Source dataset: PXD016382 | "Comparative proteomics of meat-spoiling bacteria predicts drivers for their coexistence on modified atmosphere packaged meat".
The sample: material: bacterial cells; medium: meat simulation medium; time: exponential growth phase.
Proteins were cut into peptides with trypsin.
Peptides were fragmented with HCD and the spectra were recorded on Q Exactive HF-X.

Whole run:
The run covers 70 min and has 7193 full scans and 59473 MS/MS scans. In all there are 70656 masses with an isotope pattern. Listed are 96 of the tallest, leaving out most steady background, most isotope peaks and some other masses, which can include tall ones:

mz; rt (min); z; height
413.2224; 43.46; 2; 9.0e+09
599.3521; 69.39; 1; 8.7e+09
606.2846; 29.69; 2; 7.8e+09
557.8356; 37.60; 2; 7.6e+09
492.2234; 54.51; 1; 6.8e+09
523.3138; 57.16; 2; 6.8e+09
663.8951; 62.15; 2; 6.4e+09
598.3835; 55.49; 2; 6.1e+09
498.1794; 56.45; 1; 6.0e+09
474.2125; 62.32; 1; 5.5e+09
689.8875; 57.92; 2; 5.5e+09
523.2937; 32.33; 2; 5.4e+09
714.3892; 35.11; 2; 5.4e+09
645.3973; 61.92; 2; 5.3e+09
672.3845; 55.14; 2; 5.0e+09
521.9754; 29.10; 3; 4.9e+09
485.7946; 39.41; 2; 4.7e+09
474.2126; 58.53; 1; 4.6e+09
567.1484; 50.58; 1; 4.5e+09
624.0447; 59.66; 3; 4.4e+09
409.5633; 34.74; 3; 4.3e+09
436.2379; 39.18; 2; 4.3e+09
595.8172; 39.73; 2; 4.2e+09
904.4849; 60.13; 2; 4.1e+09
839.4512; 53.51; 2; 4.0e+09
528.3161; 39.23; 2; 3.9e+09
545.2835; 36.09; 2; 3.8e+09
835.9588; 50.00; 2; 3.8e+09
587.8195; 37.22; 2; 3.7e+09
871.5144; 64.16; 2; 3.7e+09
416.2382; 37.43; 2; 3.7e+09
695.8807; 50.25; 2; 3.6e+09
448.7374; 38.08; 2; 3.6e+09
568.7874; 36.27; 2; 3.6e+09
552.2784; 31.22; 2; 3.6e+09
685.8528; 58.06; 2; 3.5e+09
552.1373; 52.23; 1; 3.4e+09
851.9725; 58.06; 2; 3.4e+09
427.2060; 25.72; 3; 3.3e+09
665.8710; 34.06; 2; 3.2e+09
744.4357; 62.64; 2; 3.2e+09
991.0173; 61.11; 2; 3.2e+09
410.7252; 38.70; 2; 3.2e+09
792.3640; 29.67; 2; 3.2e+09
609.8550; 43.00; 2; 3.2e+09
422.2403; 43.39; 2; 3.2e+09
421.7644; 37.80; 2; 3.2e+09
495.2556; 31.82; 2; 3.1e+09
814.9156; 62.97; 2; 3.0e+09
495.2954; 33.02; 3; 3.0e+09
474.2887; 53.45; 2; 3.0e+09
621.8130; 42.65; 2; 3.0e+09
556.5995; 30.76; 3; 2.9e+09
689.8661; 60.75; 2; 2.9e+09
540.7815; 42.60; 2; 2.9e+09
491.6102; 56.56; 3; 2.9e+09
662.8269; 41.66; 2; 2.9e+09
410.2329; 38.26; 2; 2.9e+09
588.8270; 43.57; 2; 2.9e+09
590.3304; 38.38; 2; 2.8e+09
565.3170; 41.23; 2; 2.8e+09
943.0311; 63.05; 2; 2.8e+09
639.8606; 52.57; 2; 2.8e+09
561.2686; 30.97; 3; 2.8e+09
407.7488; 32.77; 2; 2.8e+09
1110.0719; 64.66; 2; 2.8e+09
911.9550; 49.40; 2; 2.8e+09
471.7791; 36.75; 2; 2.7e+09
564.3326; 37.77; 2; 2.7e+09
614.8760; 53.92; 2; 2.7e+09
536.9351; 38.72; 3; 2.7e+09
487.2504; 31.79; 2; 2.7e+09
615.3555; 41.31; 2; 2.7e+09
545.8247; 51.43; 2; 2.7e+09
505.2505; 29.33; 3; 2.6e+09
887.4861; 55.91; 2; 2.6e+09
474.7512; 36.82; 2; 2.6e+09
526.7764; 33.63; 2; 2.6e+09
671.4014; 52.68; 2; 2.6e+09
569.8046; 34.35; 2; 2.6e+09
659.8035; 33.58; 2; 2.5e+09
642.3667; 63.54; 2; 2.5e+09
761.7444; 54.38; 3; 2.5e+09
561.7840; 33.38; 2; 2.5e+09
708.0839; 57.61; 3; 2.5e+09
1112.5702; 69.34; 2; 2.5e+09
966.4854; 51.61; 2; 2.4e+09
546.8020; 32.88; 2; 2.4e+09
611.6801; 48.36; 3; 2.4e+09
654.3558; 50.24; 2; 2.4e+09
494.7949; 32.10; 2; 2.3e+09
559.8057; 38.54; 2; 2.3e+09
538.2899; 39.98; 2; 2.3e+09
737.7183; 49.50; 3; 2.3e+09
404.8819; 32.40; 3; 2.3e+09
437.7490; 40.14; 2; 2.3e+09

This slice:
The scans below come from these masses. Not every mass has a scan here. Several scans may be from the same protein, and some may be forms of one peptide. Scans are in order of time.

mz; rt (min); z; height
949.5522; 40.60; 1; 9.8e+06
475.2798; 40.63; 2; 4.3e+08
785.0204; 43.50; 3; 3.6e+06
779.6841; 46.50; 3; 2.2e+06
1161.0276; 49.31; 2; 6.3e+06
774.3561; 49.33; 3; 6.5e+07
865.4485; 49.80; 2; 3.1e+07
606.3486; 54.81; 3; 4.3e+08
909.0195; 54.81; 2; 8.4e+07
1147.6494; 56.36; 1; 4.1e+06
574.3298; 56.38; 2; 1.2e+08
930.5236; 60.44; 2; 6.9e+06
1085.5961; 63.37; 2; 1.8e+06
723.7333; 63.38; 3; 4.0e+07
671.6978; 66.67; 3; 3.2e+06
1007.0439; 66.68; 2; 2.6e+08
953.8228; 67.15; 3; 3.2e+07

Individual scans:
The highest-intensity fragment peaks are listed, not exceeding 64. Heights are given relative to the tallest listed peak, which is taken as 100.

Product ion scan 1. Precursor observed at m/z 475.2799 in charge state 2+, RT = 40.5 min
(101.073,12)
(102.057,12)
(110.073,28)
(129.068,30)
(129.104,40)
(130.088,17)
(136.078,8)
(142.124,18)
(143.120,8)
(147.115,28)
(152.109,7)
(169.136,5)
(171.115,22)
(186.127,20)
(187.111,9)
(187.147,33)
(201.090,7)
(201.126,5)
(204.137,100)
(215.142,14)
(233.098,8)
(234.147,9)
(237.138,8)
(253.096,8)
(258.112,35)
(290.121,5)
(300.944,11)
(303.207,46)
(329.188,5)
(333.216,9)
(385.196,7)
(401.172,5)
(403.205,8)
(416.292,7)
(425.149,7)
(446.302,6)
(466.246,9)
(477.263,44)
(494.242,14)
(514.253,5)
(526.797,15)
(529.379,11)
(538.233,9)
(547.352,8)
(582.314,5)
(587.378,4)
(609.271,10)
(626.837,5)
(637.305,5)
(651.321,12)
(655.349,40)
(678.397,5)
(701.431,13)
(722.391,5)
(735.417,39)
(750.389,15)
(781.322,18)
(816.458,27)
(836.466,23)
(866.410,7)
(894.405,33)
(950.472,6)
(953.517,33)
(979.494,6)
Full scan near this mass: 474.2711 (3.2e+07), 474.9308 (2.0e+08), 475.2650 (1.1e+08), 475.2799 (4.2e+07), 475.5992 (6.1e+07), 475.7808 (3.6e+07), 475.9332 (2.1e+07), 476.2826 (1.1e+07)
Possible peptides: {"LTGMTLVSK": "secure"}
Protein: phosphoenolpyruvate--glycerone phosphotransferase (dhaL, A0A2R8A430)
What each peak is: 147.115 y1, 234.147 y2, 333.216 y3, 446.302 y4, 547.352 y5, 678.397 y6, 735.417 y7, 836.466 y8, 215.142 b2, 403.205 b4, 129.104 y1-H2O, 130.088 y1-NH3, 385.196 b4-H2O, 187.147 a2
Another precursor seems to contribute: IGAEVHDGDLLVGK, 3+, precursor 474.93. Ions: 171.115 b2, 204.137 y2, 303.207 y3, 416.292 y4, 529.379 y5, 701.431 y7, 816.458 y8, 894.405 b9, 953.517 y9

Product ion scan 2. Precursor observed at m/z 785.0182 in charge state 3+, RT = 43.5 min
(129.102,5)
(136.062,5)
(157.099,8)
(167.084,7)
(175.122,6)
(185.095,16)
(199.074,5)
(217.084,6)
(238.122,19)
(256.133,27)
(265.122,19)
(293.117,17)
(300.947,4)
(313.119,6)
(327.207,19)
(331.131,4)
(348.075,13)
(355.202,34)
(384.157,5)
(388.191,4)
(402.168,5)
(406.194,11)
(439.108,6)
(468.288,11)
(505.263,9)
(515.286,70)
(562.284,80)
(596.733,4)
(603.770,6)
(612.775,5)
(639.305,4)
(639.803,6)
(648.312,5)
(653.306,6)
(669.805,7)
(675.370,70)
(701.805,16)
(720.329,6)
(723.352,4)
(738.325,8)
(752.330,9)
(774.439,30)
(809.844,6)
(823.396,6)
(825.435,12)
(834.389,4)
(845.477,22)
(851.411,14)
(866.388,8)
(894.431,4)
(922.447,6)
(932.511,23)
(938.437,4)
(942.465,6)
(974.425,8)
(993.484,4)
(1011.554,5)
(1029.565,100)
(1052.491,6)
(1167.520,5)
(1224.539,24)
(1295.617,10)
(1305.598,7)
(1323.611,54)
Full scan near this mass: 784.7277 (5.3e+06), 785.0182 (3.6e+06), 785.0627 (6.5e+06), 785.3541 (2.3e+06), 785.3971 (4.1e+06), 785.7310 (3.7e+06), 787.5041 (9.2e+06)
Possible peptides: {"EYLSELDTPIGDGDHGM[+15.9949]NM[+15.9949]AR": "probable"}
Protein: phosphoenolpyruvate--glycerone phosphotransferase (dhaL, A0A2R8A430)
What each peak is: 175.122 y1, 596.733 y11^2, 701.805 y13^2, 752.330 y14^2, 809.844 y15^2, 866.388 y16^2, 974.425 y18^2, 293.117 b2, 669.805 y13-CH4SO^2, 720.329 y14-CH4SO^2, 834.389 y16-CH4SO^2, 388.191 b3-H2O, 265.122 a2

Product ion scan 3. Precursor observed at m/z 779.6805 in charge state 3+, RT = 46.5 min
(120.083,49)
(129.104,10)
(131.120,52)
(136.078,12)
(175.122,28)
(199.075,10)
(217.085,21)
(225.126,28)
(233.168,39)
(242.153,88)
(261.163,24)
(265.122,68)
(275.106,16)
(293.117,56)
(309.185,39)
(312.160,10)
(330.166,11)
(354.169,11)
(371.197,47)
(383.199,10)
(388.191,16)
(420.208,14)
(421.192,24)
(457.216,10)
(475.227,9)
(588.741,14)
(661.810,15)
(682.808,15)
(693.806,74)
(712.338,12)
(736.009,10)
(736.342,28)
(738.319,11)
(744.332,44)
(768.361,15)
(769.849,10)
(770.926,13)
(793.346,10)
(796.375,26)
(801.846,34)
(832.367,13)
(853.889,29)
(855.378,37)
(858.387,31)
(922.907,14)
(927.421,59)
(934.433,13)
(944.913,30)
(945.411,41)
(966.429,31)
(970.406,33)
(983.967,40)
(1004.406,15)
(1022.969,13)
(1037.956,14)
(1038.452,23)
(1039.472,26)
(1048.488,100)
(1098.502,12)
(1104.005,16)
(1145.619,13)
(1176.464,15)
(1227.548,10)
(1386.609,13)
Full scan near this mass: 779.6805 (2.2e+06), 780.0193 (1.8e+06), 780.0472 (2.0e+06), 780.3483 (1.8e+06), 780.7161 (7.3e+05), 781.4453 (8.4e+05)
Compared with scan 2, this peptide measures about 16.01 Da lighter. Recurring here: that scan's b2 and y1. Moved by the same mass, divided by the ion's charge: scan 2's y11^2 to 588.741, y13^2 to 693.806, y14^2 to 744.332, y15^2 to 801.846, y16^2 to 858.387.
Possible peptides: {"EYLSELDTPIGDGDHGM[+15.9949]NMAR": "uncertain", "EYLSELDTPIGDGDHGMNM[+15.9949]AR": "outside chance"}
The peaks do not settle the modification site.
Protein: phosphoenolpyruvate--glycerone phosphotransferase (dhaL, A0A2R8A430)
What each peak is (top candidate): 175.122 y1, 832.367 y7, 1176.464 y11, 588.741 y11^2, 1386.609 y13, 693.806 y13^2, 744.332 y14^2, 801.846 y15^2, 858.387 y16^2, 922.907 y17^2, 966.429 y18^2, 1022.969 y19^2, 293.117 b2, 1048.488 b9, 661.810 y13-CH4SO^2, 769.849 y15-CH4SO^2, 934.433 y18-CH4SO^2, 275.106 b2-H2O, 388.191 b3-H2O, 475.227 b4-H2O, 265.122 a2, 383.199 internal PIGD, 136.078 immonium Y

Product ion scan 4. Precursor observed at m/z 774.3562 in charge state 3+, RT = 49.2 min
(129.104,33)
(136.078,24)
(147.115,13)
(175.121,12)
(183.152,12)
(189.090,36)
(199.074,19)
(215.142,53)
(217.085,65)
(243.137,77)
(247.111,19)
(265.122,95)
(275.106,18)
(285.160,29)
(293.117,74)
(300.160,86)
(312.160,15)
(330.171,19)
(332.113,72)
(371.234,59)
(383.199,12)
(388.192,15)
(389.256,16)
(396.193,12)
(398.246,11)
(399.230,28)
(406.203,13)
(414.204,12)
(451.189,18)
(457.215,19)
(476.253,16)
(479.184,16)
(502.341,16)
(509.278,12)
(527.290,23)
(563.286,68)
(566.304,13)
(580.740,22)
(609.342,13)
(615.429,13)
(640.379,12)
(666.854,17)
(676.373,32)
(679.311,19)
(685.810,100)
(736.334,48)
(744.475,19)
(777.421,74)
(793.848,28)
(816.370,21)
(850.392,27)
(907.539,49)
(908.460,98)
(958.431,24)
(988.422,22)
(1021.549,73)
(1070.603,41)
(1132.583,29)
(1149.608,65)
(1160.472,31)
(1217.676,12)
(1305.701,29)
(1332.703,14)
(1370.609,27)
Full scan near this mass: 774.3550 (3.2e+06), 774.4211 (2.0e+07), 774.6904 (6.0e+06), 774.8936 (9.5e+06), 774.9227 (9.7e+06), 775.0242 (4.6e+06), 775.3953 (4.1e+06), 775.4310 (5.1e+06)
Against scan 2, this peptide measures about 31.99 Da lighter. Shared peaks include scan 2's b2 and y1. Moved by the same mass, divided by the ion's charge: scan 2's y11^2 to 580.740, y13^2 to 685.810, y14^2 to 736.334, y15^2 to 793.848, y18^2 to 958.431.
Possible peptides: {"EYLSELDTPIGDGDHGMNMAR": "secure"}
Protein: phosphoenolpyruvate--glycerone phosphotransferase (dhaL, A0A2R8A430)
What each peak is: 175.121 y1, 679.311 y6, 816.370 y7, 988.422 y9, 1160.472 y11, 580.740 y11^2, 1370.609 y13, 685.810 y13^2, 736.334 y14^2, 793.848 y15^2, 958.431 y18^2, 293.117 b2, 406.203 b3, 850.392 b7, 275.106 b2-H2O, 388.192 b3-H2O, 265.122 a2, 312.160 internal LSE-H2O, 330.171 internal LSE, 383.199 internal PIGD, 136.078 immonium Y
Another precursor seems to contribute: LEGVQLMTISNNTK, 2+, precursor 774.42. Ions: 147.115 y1, 243.137 b2, 300.160 b3, 399.230 b4, 476.253 y4, 527.290 b5, 563.286 y5, 640.379 b6, 676.373 y6, 777.421 y7, 908.460 y8, 1021.549 y9, 1149.608 y10, 1305.701 y12

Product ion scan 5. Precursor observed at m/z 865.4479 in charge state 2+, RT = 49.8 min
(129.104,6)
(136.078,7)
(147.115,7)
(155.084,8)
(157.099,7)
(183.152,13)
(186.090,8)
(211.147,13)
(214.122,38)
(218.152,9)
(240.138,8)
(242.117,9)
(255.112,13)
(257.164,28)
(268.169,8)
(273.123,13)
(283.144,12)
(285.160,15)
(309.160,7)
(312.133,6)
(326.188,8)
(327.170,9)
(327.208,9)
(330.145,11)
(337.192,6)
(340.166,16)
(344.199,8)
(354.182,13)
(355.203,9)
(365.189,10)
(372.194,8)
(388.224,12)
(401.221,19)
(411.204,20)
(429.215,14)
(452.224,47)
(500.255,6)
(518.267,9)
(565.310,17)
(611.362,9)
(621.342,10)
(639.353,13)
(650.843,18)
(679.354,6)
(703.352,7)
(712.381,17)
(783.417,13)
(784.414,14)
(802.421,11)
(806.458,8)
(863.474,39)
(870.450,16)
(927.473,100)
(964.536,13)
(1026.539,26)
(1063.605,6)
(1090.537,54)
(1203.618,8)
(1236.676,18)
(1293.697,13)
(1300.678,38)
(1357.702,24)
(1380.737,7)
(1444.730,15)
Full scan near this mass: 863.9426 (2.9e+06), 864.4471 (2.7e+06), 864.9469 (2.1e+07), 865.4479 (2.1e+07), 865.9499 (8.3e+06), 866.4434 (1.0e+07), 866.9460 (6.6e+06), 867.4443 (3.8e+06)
Possible peptides: {"VGGASGPLYGSAFISM[+15.9949]AK as its M+1 isotope": "secure"}
Protein: phosphoenolpyruvate--glycerone phosphotransferase (dhaL, A0A2R8A430)
What each peak is: 147.115 y1, 218.152 y2, 365.189 y3, 452.224 y4, 565.310 y5, 712.381 y6, 783.417 y7, 870.450 y8, 927.473 y9, 1090.537 y10, 1203.618 y11, 1300.678 y12, 650.843 y12^2, 1357.702 y13, 679.354 y13^2, 1444.730 y14, 157.099 b2, 214.122 b3, 285.160 b4, 372.194 b5, 429.215 b6, 639.353 b8, 802.421 b9, 388.224 y4-CH4SO, 863.474 y9-CH4SO, 1026.539 y10-CH4SO, 1236.676 y12-CH4SO, 1293.697 y13-CH4SO, 1380.737 y14-CH4SO, 354.182 b5-H2O, 411.204 b6-H2O, 621.342 b8-H2O, 784.414 b9-H2O, 129.104 a2, 257.164 a4, 344.199 a5, 401.221 a6, 611.362 a8, 155.084 internal GP, 183.152 internal PL-CO, 186.090 internal GGA, 211.147 internal PL, 242.117 internal SGP, 268.169 internal GPL, 273.123 internal GGAS, 355.203 internal SGPL, 518.267 internal PLYGS, 136.078 immonium Y

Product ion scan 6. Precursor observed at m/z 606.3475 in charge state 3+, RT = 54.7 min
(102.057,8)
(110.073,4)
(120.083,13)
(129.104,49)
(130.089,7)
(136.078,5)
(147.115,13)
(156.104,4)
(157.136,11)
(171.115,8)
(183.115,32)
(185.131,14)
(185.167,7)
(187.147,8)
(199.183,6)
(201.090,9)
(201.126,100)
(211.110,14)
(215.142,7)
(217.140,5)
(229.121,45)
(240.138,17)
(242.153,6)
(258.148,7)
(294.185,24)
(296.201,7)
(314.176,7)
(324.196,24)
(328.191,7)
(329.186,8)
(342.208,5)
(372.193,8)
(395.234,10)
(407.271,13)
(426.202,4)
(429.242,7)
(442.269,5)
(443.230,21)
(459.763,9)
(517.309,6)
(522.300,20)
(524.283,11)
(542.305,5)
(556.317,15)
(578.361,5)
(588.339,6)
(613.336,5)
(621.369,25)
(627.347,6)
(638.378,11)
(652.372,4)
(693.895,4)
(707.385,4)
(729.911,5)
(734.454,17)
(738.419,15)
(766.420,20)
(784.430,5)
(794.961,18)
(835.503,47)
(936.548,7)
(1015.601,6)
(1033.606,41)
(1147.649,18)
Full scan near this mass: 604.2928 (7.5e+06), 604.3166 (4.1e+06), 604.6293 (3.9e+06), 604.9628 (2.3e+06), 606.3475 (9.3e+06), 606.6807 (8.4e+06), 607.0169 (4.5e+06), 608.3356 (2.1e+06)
Possible peptides: {"EVIAEKNPTTLVDIFK": "secure"}
Protein: phosphoenolpyruvate--glycerone phosphotransferase (dhaL, A0A2R8A430)
What each peak is: 147.115 y1, 294.185 y2, 407.271 y3, 522.300 y4, 621.369 y5, 734.454 y6, 835.503 y7, 936.548 y8, 1033.606 y9, 517.309 y9^2, 1147.649 y10, 638.378 y11^2, 738.419 y13^2, 794.961 y14^2, 229.121 b2, 342.208 b3, 784.430 b7, 129.104 y1-H2O, 130.089 y1-NH3, 1015.601 y9-H2O, 693.895 y12-H2O^2, 729.911 y13-NH3^2, 211.110 b2-H2O, 324.196 b3-H2O, 395.234 b4-H2O, 524.283 b5-H2O, 652.372 b6-H2O, 766.420 b7-H2O, 102.057 a1, 201.126 a2, 157.136 internal IA-CO, 185.131 internal IA, 187.147 internal TL-CO, 201.090 internal AE, 215.142 internal TL, 240.138 internal EK-H2O, 258.148 internal EK, 314.176 internal IAE, 328.191 internal LVD, 329.186 internal AEK, 372.193 internal EKN, 429.242 internal TLVD, 442.269 internal IAEK, 443.230 internal AEKN, 627.347 internal PTTLVD, 120.083 immonium F

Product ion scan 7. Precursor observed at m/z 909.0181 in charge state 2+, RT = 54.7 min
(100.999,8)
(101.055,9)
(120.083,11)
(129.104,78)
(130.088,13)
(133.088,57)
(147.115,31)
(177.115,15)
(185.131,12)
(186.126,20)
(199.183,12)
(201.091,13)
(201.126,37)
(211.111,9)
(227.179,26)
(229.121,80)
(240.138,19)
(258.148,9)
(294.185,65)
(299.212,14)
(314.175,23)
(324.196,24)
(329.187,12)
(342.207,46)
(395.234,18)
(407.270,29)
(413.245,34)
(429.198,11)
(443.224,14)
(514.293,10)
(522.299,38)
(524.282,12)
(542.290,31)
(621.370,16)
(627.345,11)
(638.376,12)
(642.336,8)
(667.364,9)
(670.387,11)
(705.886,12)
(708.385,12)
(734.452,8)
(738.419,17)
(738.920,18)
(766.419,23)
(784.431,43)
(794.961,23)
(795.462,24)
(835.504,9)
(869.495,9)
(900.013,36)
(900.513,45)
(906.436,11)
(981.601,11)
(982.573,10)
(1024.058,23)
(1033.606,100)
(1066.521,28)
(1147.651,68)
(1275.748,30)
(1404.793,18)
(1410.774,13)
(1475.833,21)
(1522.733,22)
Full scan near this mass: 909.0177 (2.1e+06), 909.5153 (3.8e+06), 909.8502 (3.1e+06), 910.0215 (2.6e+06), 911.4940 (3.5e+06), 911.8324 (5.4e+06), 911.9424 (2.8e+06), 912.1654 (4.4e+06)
Same neutral mass as scan 6, at another charge and at about the same time. Shared peaks include scan 6's y5, y6, y7, y9, y10, y11^2, y13^2 and y14^2.
Possible peptides: {"EVIAEKNPTTLVDIFK": "secure"}
Protein: phosphoenolpyruvate--glycerone phosphotransferase (dhaL, A0A2R8A430)
What each peak is: 147.115 y1, 294.185 y2, 407.270 y3, 522.299 y4, 621.370 y5, 734.452 y6, 835.504 y7, 1033.606 y9, 1147.651 y10, 1275.748 y11, 638.376 y11^2, 1404.793 y12, 1475.833 y13, 738.419 y13^2, 794.961 y14^2, 229.121 b2, 342.207 b3, 413.245 b4, 542.290 b5, 670.387 b6, 784.431 b7, 1410.774 b13, 705.886 b13^2, 129.104 y1-H2O, 130.088 y1-NH3, 211.111 b2-H2O, 324.196 b3-H2O, 395.234 b4-H2O, 524.282 b5-H2O, 766.419 b7-H2O, 201.126 a2, 514.293 a5, 900.013 precursor-H2O^2, 900.513 precursor-NH3^2, 185.131 internal IA, 201.091 internal AE, 240.138 internal EK-H2O, 258.148 internal EK, 314.175 internal IAE, 329.187 internal AEK, 627.345 internal PTTLVD, 120.083 immonium F, 738.920 y13^2 isotope, 795.462 y14^2 isotope

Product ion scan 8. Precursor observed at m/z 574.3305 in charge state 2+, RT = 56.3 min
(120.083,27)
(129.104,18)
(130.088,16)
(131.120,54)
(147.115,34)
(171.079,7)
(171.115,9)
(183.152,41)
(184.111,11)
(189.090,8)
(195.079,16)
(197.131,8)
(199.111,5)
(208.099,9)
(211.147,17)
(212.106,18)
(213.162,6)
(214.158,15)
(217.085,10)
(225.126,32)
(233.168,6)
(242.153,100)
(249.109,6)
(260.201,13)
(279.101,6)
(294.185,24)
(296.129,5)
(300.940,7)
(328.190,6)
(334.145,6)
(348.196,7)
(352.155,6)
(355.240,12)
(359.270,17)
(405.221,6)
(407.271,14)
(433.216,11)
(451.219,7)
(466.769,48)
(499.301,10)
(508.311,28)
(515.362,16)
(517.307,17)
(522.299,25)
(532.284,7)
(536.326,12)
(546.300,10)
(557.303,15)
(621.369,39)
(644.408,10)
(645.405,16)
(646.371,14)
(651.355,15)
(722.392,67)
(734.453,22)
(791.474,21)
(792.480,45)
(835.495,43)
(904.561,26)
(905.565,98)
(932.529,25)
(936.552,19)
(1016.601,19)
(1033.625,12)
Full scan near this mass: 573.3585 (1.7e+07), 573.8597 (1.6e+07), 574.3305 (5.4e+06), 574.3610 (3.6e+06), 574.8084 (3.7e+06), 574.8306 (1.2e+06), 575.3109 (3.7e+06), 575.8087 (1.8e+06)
Against scan 6, the neutral mass is about 669.37 Da lighter. Shared peaks include scan 6's y1, y2, y3, y4, y5, y6, y8 and y9^2.
Possible peptides: {"NPTTLVDIFK": "secure"}
Protein: phosphoenolpyruvate--glycerone phosphotransferase (dhaL, A0A2R8A430)
What each peak is: 147.115 y1, 294.185 y2, 407.271 y3, 522.299 y4, 621.369 y5, 734.453 y6, 936.552 y8, 517.307 y9^2, 212.106 b2, 129.104 y1-H2O, 130.088 y1-NH3, 195.079 b2-NH3, 296.129 b3-NH3, 184.111 a2, 328.190 internal LVD, 120.083 immonium F

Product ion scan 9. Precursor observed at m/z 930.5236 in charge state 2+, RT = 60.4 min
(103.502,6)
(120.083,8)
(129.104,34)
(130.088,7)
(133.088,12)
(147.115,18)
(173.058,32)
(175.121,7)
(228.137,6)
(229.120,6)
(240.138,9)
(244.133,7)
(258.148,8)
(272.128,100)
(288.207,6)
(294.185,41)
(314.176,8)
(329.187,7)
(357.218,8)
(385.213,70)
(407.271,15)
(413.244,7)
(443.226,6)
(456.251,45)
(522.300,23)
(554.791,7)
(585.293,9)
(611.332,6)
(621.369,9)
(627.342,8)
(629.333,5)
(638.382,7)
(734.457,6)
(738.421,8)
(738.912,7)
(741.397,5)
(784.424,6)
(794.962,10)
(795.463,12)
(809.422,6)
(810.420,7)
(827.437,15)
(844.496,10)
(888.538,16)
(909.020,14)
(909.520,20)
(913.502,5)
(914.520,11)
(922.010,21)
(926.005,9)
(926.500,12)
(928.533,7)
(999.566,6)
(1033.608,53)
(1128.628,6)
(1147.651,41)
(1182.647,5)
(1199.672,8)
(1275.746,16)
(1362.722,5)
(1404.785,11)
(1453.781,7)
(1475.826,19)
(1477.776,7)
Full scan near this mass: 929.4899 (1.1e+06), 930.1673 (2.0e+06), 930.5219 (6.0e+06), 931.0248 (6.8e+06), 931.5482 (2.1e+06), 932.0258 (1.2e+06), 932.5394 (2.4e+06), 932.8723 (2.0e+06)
Compared with scan 7, the neutral mass is about 43.01 Da heavier. Recurring here: that scan's y9, y10, y11, y11^2, y12, y13, y13^2 and y14^2. Moved by the same mass: scan 7's b2 to 272.128, b3 to 385.213, b4 to 456.251, b5 to 585.293, b7 to 827.437.
Possible peptides: {"[+43.0058]-EVIAEKNPTTLVDIFK": "probable"}
Protein: phosphoenolpyruvate--glycerone phosphotransferase (dhaL, A0A2R8A430)
What each peak is: 147.115 y1, 294.185 y2, 407.271 y3, 522.300 y4, 621.369 y5, 734.457 y6, 1033.608 y9, 1147.651 y10, 1275.746 y11, 638.382 y11^2, 1404.785 y12, 1475.826 y13, 738.421 y13^2, 794.962 y14^2, 844.496 y15^2, 173.058 b1, 272.128 b2, 385.213 b3, 456.251 b4, 585.293 b5, 827.437 b7, 1453.781 b13, 129.104 y1-H2O, 130.088 y1-NH3, 809.422 b7-H2O, 554.791 b10-H2O^2, 611.332 b11-H2O^2, 244.133 a2, 357.218 a3, 922.010 precursor-NH3^2, 229.120 internal DI, 240.138 internal EK-H2O, 258.148 internal EK, 314.176 internal IAE, 329.187 internal AEK, 413.244 internal VIAE, 627.342 internal PTTLVD, 120.083 immonium F, 795.463 y14^2 isotope

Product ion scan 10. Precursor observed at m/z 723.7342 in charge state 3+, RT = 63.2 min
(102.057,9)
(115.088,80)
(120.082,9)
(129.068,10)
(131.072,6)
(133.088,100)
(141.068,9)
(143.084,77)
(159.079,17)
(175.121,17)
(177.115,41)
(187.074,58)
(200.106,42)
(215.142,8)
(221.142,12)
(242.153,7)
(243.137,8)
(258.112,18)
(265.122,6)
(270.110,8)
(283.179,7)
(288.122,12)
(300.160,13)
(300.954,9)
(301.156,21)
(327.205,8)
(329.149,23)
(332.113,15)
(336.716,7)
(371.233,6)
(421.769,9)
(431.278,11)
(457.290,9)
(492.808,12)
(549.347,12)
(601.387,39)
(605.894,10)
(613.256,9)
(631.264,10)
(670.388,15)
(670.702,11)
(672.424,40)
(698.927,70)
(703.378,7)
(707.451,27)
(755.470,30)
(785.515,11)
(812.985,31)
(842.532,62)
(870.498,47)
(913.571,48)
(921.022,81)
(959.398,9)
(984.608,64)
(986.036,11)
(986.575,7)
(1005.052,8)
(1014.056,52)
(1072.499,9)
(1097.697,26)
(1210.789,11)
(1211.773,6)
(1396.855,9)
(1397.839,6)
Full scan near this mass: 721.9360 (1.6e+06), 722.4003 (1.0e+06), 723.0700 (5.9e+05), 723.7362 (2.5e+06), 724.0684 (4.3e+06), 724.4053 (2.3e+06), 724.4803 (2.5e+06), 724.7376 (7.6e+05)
Possible peptides: {"AAGETDDLGELLAAGLAGIQKR": "secure"}
Protein: phosphoenolpyruvate--glycerone phosphotransferase (dhaL, A0A2R8A430)
What each peak is: 175.121 y1, 431.278 y3, 601.387 y5, 672.424 y6, 336.716 y6^2, 785.515 y7, 842.532 y8, 421.769 y8^2, 913.571 y9, 457.290 y9^2, 984.608 y10, 492.808 y10^2, 1097.697 y11, 549.347 y11^2, 1210.789 y12, 605.894 y12^2, 1396.855 y14, 698.927 y14^2, 755.470 y15^2, 812.985 y16^2, 870.498 y17^2, 921.022 y18^2, 1014.056 y20^2, 143.084 b2, 200.106 b3, 329.149 b4, 1072.499 b11, 1005.052 y20-H2O^2, 115.088 a2, 301.156 a4, 129.068 internal AG, 159.079 internal GE-CO, 187.074 internal GE, 215.142 internal EL-CO, 242.153 internal IQ, 243.137 internal EL, 258.112 internal AGE, 270.110 internal GET-H2O, 288.122 internal GET, 300.160 internal LGE, 332.113 internal TDD, 102.057 immonium E

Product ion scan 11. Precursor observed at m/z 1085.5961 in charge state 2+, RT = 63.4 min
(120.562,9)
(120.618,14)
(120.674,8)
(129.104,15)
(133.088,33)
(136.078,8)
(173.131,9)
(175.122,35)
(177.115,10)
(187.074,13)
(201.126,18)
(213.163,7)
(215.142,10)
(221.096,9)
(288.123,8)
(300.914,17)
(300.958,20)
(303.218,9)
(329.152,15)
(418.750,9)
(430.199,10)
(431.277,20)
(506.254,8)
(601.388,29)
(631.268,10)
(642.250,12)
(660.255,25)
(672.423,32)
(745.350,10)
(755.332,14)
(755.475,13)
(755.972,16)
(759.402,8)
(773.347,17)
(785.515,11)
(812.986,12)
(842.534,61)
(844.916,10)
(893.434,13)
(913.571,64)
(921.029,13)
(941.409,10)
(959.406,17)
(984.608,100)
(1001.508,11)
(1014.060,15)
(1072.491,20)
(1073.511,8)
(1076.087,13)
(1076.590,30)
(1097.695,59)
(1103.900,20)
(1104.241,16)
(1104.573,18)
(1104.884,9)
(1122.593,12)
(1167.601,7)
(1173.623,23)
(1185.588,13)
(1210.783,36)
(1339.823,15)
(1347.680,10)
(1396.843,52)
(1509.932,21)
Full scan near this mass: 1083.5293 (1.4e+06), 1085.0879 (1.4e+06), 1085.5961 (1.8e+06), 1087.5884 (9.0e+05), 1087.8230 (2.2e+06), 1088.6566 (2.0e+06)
Possible peptides: {"AAGETDDLGELLAAGLAGIQKR as its M+1 isotope": "secure"}
Protein: phosphoenolpyruvate--glycerone phosphotransferase (dhaL, A0A2R8A430)
What each peak is: 175.122 y1, 303.218 y2, 431.277 y3, 601.388 y5, 672.423 y6, 785.515 y7, 842.534 y8, 913.571 y9, 984.608 y10, 1097.695 y11, 1210.783 y12, 1339.823 y13, 1396.843 y14, 1509.932 y15, 755.475 y15^2, 812.986 y16^2, 921.029 y18^2, 1014.060 y20^2, 329.152 b4, 430.199 b5, 660.255 b7, 773.347 b8, 959.406 b10, 1072.491 b11, 1185.588 b12, 642.250 b7-H2O, 755.332 b8-H2O, 745.350 a8, 1076.087 precursor-H2O^2, 1076.590 precursor-NH3^2, 187.074 internal GE, 288.123 internal GET, 755.972 y15^2 isotope

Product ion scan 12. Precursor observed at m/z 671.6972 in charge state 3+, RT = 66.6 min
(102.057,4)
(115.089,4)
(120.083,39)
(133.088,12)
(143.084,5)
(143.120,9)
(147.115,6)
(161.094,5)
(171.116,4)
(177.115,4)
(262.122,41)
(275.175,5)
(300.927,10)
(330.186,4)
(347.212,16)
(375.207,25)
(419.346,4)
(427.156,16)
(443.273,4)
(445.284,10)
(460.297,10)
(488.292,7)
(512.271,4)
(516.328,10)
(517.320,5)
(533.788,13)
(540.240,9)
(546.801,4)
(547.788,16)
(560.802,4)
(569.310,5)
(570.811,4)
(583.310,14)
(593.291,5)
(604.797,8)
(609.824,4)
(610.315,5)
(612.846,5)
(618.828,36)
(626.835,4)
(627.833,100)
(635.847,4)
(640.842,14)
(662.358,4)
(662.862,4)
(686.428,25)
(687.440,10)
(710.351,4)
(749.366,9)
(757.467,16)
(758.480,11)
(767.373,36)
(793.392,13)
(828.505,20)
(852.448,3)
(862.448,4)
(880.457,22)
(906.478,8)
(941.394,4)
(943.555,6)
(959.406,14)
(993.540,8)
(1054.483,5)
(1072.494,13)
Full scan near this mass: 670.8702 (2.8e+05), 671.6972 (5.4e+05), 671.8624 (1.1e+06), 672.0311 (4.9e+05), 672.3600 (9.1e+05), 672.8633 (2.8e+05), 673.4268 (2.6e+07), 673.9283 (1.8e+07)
Compared with scan 10, this peptide measures about 156.11 Da lighter. The peaks in common include scan 10's b2 and b11. Shifted by that mass: scan 10's y3 to 275.175 (y2 here), y5 to 445.284 (y4 here), y8 to 686.428 (y7 here), y9 to 757.467 (y8 here), y10 to 828.505 (y9 here).
Possible peptides: {"AAGETDDLGELLAAGLAGIQK": "probable"}
Protein: phosphoenolpyruvate--glycerone phosphotransferase (dhaL, A0A2R8A430)
What each peak is: 147.115 y1, 275.175 y2, 445.284 y4, 686.428 y7, 757.467 y8, 828.505 y9, 143.084 b2, 959.406 b10, 1072.494 b11, 941.394 b10-H2O, 1054.483 b11-H2O, 115.089 a2, 102.057 immonium E

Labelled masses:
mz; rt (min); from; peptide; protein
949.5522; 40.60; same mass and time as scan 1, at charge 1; LTGMTLVSK; dhaL
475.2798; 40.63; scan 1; LTGMTLVSK; dhaL
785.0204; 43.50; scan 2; EYLSELDTPIGDGDHGM[+15.9949]NM[+15.9949]AR; dhaL
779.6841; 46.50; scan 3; EYLSELDTPIGDGDHGM[+15.9949]NMAR (site uncertain); dhaL
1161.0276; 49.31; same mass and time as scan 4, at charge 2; EYLSELDTPIGDGDHGMNMAR; dhaL
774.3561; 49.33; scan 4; EYLSELDTPIGDGDHGMNMAR; dhaL
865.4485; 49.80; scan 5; VGGASGPLYGSAFISM[+15.9949]AK as its M+1 isotope; dhaL
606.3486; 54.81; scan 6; EVIAEKNPTTLVDIFK; dhaL
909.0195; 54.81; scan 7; EVIAEKNPTTLVDIFK; dhaL
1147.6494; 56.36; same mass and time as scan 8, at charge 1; NPTTLVDIFK; dhaL
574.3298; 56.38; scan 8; NPTTLVDIFK; dhaL
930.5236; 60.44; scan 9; [+43.0058]-EVIAEKNPTTLVDIFK; dhaL
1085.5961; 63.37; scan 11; AAGETDDLGELLAAGLAGIQKR as its M+1 isotope; dhaL
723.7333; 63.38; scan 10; AAGETDDLGELLAAGLAGIQKR; dhaL
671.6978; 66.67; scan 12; AAGETDDLGELLAAGLAGIQK; dhaL
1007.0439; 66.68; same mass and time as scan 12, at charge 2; AAGETDDLGELLAAGLAGIQK; dhaL
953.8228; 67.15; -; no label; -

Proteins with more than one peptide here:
- Scans 1, 2, 3, 4, 5, 6, 7, 8, 9, 10, 11 and 12: 7 peptides of phosphoenolpyruvate--glycerone phosphotransferase (dhaL, A0A2R8A430). These scans cover residues 22-42 and 49-113 of its 193 residues.